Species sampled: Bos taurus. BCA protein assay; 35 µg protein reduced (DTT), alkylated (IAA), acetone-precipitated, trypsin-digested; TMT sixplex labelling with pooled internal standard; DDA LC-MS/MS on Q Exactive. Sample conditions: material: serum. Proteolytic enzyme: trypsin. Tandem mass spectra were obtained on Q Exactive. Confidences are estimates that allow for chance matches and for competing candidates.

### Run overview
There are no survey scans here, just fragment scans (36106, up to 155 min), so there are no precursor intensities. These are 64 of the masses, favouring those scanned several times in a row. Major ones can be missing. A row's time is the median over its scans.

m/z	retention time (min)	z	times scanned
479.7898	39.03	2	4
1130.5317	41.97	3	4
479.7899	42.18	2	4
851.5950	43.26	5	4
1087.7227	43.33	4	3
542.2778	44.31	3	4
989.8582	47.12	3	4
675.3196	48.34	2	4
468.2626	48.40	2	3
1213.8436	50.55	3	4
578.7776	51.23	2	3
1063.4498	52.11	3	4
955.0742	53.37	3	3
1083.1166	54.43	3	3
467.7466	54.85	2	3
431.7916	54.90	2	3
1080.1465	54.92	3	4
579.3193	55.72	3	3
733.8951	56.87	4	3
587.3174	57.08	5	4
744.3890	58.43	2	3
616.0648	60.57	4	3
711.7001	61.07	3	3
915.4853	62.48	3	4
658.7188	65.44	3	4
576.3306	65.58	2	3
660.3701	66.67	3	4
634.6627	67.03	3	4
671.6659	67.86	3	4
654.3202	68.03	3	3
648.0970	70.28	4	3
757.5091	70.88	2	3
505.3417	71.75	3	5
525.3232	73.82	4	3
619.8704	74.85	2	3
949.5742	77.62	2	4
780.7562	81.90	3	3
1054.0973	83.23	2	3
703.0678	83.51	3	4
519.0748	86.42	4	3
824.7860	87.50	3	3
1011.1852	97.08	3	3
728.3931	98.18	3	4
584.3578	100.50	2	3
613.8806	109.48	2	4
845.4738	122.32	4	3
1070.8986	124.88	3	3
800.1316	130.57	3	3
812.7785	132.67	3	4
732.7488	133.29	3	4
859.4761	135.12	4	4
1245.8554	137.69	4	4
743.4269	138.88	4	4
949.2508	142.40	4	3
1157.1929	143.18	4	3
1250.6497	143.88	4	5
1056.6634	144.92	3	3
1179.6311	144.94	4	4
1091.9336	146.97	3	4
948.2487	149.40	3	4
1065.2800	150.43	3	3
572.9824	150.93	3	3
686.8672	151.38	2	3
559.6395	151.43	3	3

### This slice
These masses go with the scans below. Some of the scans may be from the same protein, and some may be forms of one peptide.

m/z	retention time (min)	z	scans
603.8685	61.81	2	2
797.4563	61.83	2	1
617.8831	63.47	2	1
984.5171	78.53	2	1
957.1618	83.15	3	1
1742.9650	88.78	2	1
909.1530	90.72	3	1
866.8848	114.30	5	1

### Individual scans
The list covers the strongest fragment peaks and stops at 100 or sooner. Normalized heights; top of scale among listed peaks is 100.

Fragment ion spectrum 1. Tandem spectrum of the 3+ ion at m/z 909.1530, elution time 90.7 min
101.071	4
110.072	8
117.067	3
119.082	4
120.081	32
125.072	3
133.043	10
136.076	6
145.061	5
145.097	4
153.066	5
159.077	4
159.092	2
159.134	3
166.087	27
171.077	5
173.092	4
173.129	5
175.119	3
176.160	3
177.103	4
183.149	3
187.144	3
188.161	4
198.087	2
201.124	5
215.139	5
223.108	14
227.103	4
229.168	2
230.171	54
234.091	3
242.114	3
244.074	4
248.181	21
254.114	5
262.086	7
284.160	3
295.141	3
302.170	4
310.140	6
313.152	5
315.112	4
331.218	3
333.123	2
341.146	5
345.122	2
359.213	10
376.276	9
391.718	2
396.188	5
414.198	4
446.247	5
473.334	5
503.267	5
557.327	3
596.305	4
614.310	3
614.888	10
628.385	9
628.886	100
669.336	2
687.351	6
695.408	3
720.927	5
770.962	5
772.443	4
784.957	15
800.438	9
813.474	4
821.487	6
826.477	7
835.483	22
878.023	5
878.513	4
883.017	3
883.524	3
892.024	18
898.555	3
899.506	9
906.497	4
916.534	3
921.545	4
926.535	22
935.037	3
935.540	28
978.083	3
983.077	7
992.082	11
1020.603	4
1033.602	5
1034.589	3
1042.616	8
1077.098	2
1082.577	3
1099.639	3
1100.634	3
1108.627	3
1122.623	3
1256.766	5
Peptide: [+229.1629]-ESGPSLVK[+229.1629]PSQTLSLTC[+57.0215]TASGF [0.99]
From: Ig-like domain-containing protein (A5D7Q2)
Fragment matches:
628.886,b8(2+)
230.171,whole tag
120.081,imm(F)
935.540,b14(2+)
166.087,y1
835.483,b12(2+)
926.535,b14-H2O(2+)
892.024,b13(2+)
784.957,b11(2+)
223.108,y2
992.082,b15(2+)
133.043,imm(C(cam))
359.213,b1
800.438,b6
899.506,b7
1042.616,b16(2+)
826.477,b12-H2O(2+)
262.086,int(TC[+57.0215])
983.077,b15-H2O(2+)
687.351,b5
310.140,y3
503.267,b3
1033.602,b16-H2O(2+)
201.124,int(SL)
173.129,int(SL-CO)
313.152,int(PSQ)
446.247,b2
145.061,int(SG)
1256.766,b8
215.139,int(TL)
720.927,b10(2+)
414.198,int(PSQT)
244.074,int(TC[+57.0215]-H2O)
772.443,a6
173.092,int(TA)
315.112,int(C[+57.0215]TA-H2O)
159.077,int(AS)
101.071,imm(Q)
302.170,int(TLS)
145.097,int(TA-CO)
883.524,b13-H2O(2+) isotope
331.218,a1
295.141,int(PSQ-H2O)
117.067,int(SG-CO)
187.144,int(TL-CO)
883.017,b13-H2O(2+)
1122.623,b17(2+)
284.160,int(TLS-H2O)
234.091,int(TC[+57.0215]-CO)
242.114,int(SGP)
333.123,int(C[+57.0215]TA)
669.336,b5-H2O

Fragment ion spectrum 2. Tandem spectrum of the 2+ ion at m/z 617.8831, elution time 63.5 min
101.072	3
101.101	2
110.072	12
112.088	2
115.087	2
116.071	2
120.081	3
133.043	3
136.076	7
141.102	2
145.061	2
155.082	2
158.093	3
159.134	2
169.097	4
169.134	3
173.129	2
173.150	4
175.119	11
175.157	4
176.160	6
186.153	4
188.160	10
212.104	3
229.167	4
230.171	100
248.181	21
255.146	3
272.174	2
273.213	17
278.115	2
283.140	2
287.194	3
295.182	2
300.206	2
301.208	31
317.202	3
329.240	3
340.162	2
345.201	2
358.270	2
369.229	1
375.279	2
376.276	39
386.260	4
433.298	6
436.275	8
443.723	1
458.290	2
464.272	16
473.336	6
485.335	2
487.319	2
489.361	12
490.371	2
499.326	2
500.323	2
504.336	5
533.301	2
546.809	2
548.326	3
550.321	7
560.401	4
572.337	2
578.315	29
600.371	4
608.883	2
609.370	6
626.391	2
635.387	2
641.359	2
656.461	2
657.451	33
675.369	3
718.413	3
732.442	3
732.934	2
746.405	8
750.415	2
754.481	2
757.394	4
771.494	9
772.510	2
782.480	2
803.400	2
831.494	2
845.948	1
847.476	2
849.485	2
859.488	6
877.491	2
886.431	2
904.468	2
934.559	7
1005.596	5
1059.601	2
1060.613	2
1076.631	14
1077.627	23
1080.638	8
Peptide: [+229.1629]-AYNPALK[+229.1629] [0.99]
From: Ig-like domain-containing protein (A5D7Q2)
Fragment matches:
230.171,whole tag
376.276,y1
657.451,y4
301.208,b1
578.315,b3
273.213,a1
464.272,b2
489.361,y2
771.494,y5
746.405,b5
436.275,a2
550.321,a3
136.076,imm(Y)
934.559,y6
609.370,prec-NH3(2+)
859.488,b6
560.401,y3
718.413,a5
675.369,b4
831.494,a6
283.140,int(NPA)
608.883,prec-H2O(2+)

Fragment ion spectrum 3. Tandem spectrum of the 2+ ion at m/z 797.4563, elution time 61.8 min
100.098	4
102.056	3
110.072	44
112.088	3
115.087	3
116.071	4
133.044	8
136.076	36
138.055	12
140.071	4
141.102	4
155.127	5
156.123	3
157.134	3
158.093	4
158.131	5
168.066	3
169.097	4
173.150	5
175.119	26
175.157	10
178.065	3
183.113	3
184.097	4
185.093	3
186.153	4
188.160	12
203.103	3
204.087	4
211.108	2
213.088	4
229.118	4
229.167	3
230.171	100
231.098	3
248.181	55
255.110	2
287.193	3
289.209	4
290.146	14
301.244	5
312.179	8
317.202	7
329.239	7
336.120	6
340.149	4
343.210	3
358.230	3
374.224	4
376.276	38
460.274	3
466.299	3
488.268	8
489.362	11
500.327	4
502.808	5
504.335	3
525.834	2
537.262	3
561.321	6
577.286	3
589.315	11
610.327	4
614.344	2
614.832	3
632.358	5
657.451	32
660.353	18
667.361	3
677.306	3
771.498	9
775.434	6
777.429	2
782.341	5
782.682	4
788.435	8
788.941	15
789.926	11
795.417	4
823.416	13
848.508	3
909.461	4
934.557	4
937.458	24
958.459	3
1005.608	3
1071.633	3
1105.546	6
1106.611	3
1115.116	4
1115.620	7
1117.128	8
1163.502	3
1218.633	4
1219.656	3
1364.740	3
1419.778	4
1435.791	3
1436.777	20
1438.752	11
Peptide: [+229.1629]-SGSTNFNPALK[+229.1629] [0.65] or another sequence or form [0.35]
From: a variant or close relative of Ig-like domain-containing protein (A5D7Q2), if the peptide is right
Fragment matches:
230.171,whole tag
376.276,y1
657.451,y4
937.458,b7
788.941,prec-NH3(2+)
823.416,b6
489.362,y2
771.498,y5
317.202,b1
1105.546,b9
795.417,a6
289.209,a1
1218.633,b10
909.461,a7
374.224,b2

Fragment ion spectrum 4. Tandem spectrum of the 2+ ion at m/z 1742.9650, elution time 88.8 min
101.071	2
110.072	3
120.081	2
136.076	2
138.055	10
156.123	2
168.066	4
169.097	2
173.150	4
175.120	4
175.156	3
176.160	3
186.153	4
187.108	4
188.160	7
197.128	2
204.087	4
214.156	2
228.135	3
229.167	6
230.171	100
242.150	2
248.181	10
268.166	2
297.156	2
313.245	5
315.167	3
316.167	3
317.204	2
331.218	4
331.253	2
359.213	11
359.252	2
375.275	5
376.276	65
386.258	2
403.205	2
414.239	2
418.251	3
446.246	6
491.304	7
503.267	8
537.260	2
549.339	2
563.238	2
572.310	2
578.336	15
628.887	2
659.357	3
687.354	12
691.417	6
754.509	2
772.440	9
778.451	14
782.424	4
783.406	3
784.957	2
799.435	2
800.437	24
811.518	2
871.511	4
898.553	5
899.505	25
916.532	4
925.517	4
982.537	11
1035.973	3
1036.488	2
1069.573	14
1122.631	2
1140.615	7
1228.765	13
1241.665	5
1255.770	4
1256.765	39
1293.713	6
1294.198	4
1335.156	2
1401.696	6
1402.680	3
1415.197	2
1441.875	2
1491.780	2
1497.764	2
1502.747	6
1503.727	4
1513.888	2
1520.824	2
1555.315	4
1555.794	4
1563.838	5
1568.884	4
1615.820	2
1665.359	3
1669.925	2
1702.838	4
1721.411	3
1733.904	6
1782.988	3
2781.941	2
Compared with scan 1, this peptide measures about 759.48 Da heavier. Shared peaks include scan 1's b1, b2, b3, b5, b6, b7, b8 and b17(2+).
Peptide: [+229.1629]-ESGPSLVK[+229.1629]PSQTLSLTC[+57.0215]TASGFSLSDK[+229.1629] [0.90]
From: a variant or close relative of Ig-like domain-containing protein (A5D7Q2)
Fragment matches:
230.171,whole tag
376.276,y1
1256.765,b8
899.505,b7
800.437,b6
578.336,y3
778.451,y5
1069.573,y8
1228.765,a8
687.354,b5
359.213,b1
982.537,y7
772.440,a6
503.267,b3
491.304,y2
1140.615,y9
1502.747,y12
691.417,y4
446.246,b2
1293.713,y20(2+)
1401.696,y11
1241.665,y10
1563.838,y26(2+)
782.424,b6-H2O
331.218,a1
871.511,a7
925.517,y6
1555.315,b26(2+)
1702.838,y14
418.251,a2
659.357,a5
1615.820,y13
120.081,imm(F)
101.071,imm(Q)
1122.631,b17(2+)
359.252,y1-NH3
754.509,int(PSLVK[+229.1629])

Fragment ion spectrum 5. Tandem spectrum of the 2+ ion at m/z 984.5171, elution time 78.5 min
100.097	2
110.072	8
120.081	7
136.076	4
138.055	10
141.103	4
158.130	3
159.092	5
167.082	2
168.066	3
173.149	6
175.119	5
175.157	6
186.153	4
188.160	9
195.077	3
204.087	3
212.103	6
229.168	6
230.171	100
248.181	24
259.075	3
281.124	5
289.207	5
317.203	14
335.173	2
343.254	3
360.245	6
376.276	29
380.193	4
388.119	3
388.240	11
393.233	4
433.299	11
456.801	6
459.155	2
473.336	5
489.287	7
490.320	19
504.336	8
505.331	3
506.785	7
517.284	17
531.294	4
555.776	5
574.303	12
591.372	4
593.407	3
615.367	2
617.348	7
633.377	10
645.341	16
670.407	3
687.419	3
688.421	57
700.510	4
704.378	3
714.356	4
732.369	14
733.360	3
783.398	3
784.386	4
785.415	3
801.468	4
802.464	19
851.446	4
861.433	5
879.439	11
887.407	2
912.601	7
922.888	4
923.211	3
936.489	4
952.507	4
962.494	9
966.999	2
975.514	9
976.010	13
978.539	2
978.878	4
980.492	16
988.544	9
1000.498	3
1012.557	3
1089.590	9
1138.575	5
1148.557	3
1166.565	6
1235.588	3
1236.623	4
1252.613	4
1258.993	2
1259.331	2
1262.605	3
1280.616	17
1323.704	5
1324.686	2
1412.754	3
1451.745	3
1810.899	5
Peptide: [+229.1629]-SAEGASFTWNPTGGK[+229.1629] [0.99]
From: Ig-like domain-containing protein (A5D7Q2)
Fragment matches:
230.171,whole tag
688.421,y5
376.276,y1
490.320,y3
802.464,y6
517.284,b3
1280.616,b10
980.492,b8
645.341,b5
732.369,b6
317.203,b1
976.010,prec-NH3(2+)
574.303,b4
388.240,b2
879.439,b7
433.299,y2
975.514,prec-H2O(2+)
988.544,y7
1089.590,y8
489.287,a3
617.348,a5
120.081,imm(F)
212.103,int(NP)
360.245,a2
1166.565,b9
1138.575,a9
159.092,imm(W)
861.433,b7-H2O
1323.704,y10
289.207,a1
851.446,a7
591.372,y4
1252.613,a10
714.356,b6-H2O
1451.745,y12
704.378,a6
1148.557,b9-H2O
1262.605,b10-H2O
670.407,y5-H2O

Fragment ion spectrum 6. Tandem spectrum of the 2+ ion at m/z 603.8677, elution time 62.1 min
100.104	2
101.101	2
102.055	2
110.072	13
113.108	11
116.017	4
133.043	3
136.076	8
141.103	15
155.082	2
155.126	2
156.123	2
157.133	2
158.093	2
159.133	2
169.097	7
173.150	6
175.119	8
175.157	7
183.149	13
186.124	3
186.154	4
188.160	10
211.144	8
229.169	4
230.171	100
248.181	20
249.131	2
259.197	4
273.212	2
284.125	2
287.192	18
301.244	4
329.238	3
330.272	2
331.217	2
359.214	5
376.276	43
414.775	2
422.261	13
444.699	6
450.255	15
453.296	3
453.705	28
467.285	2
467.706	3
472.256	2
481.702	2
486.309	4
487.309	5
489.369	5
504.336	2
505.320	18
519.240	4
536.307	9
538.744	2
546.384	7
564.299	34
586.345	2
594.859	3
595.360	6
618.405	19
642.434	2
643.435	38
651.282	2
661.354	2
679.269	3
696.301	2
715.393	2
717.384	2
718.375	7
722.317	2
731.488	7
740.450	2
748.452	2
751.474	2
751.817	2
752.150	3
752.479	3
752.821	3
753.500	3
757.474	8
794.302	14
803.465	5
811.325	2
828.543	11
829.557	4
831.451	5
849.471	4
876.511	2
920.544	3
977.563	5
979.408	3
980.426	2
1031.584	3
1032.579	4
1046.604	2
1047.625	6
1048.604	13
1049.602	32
Peptide: [+229.1629]-GYNPGLK[+229.1629] [0.98]
From: a variant or close relative of Ig-like domain-containing protein (A5D7Q2)
Fragment matches:
230.171,whole tag
376.276,y1
643.435,y4
564.299,b3
287.192,b1
450.255,b2
422.261,a2
536.307,a3
136.076,imm(Y)
757.474,y5
718.375,b5
546.384,y3
595.360,prec-NH3(2+)
803.465,a6
831.451,b6
259.197,a1
920.544,y6
594.859,prec-H2O(2+)
740.450,y5-NH3
661.354,b4

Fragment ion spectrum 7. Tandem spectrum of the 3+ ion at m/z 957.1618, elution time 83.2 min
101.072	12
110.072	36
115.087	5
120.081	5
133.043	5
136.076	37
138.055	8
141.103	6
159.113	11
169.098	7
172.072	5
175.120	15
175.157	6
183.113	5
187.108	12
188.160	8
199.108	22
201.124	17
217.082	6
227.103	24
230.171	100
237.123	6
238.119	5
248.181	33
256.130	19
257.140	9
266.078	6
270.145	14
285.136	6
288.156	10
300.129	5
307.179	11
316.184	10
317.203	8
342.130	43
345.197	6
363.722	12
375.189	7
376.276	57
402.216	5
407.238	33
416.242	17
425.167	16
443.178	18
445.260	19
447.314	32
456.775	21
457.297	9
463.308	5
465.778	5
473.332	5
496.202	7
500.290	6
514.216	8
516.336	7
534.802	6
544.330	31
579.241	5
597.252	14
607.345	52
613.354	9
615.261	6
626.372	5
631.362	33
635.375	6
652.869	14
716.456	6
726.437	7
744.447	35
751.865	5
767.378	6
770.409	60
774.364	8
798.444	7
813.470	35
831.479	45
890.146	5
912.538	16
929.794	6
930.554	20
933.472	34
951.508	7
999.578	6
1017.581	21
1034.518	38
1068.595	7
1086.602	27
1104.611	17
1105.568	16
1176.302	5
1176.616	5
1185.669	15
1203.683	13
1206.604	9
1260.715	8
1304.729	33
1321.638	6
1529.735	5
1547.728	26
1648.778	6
Peptide: [+229.1629]-SQVSLSLSSVTTEDTATYYC[+57.0215]AK[+229.1629] [0.99]
From: Ig-like domain-containing protein (A5D7Q2)
Fragment matches:
230.171,whole tag
770.409,y4
376.276,y1
607.345,y3
831.479,b6
1034.518,y6
136.076,imm(Y)
744.447,b5
813.470,b6-H2O
933.472,y5
631.362,b4
447.314,y2
544.330,b3
445.260,b2
270.145,int(SLS-H2O)
101.072,imm(Q)
288.156,int(SLS)
1206.604,y8
613.354,b4-H2O
317.203,b1
516.336,a3
726.437,b5-H2O
375.189,int(SLSS)
1321.638,y9
716.456,a5
133.043,imm(C(cam))

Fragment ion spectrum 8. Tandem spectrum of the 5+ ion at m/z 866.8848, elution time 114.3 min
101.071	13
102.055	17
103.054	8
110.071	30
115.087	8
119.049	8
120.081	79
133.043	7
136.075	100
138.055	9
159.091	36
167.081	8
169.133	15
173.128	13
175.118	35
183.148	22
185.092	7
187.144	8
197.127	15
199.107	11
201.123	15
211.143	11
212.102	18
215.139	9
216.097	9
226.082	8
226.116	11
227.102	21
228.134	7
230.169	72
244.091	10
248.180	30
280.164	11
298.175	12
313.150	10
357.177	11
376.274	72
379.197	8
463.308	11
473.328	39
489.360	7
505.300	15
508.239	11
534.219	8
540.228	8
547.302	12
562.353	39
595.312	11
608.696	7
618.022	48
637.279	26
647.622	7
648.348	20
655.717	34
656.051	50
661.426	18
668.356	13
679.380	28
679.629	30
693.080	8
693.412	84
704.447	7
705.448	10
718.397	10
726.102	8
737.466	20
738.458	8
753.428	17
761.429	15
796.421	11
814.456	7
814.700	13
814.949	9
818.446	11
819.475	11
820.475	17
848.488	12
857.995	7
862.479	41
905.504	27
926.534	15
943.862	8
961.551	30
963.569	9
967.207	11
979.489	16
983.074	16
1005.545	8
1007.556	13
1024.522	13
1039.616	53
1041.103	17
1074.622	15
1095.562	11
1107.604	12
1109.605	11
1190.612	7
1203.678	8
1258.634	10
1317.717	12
Peptide: [+229.1629]-K[+229.1629]DLGNTFRPQVHLLPPPSEELALNELVTLTC[+57.0215]LVR as its M+2 isotope [0.80] or [+229.1629]-K[+229.1629]DLGNTFRPQVHLLPPPSEELALN[+0.9840]ELVTLTC[+57.0215]LVR as its M+1 isotope [0.05]
Deamidation and a 13C precursor both add about 1 Da.
From: Ig-like domain-containing protein (A5D7Q2)
Fragment matches (first sequence):
693.412,b14(3+)
120.081,imm(F)
230.169,whole tag
1039.616,b14(2+)
656.051,b13(3+) isotope
618.022,b12(3+)
862.479,y7
175.118,y1
655.717,b13(3+)
110.071,imm(H)
961.551,y8
905.504,b20(3+)
637.279,int(PPPSEE)
648.348,y5
102.055,imm(E)
983.074,b13(2+)
761.429,y6
1074.622,y9
926.534,b12(2+)
101.071,imm(Q)
547.302,y4
1317.717,y11
819.475,b18(3+)
508.239,int(PPPSE)
357.177,int(LNE)
540.228,int(PPSEE)
1203.678,y10
379.197,int(PPPS)
857.995,b11(2+)
133.043,imm(C(cam))

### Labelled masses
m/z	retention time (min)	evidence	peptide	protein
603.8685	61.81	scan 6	[+229.1629]-GYNPGLK[+229.1629]	a variant or close relative of Ig-like domain-containing protein (A5D7Q2)
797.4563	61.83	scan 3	[+229.1629]-SGSTNFNPALK[+229.1629] (uncertain)	a variant or close relative of Ig-like domain-containing protein (A5D7Q2), if the peptide is right
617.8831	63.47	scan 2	[+229.1629]-AYNPALK[+229.1629]	Ig-like domain-containing protein (A5D7Q2)
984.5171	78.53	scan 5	[+229.1629]-SAEGASFTWNPTGGK[+229.1629]	Ig-like domain-containing protein (A5D7Q2)
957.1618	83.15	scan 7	[+229.1629]-SQVSLSLSSVTTEDTATYYC[+57.0215]AK[+229.1629]	Ig-like domain-containing protein (A5D7Q2)
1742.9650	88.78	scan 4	[+229.1629]-ESGPSLVK[+229.1629]PSQTLSLTC[+57.0215]TASGFSLSDK[+229.1629]	a variant or close relative of Ig-like domain-containing protein (A5D7Q2)
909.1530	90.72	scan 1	[+229.1629]-ESGPSLVK[+229.1629]PSQTLSLTC[+57.0215]TASGF	Ig-like domain-containing protein (A5D7Q2)
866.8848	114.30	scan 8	[+229.1629]-K[+229.1629]DLGNTFRPQVHLLPPPSEELALNELVTLTC[+57.0215]LVR as its M+2 isotope (uncertain)	Ig-like domain-containing protein (A5D7Q2)

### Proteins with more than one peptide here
- Scans 1, 2, 4, 5, 6, 7 and 8: 7 peptides of Ig-like domain-containing protein (A5D7Q2) or of its close relatives. Scan 3 may belong here too.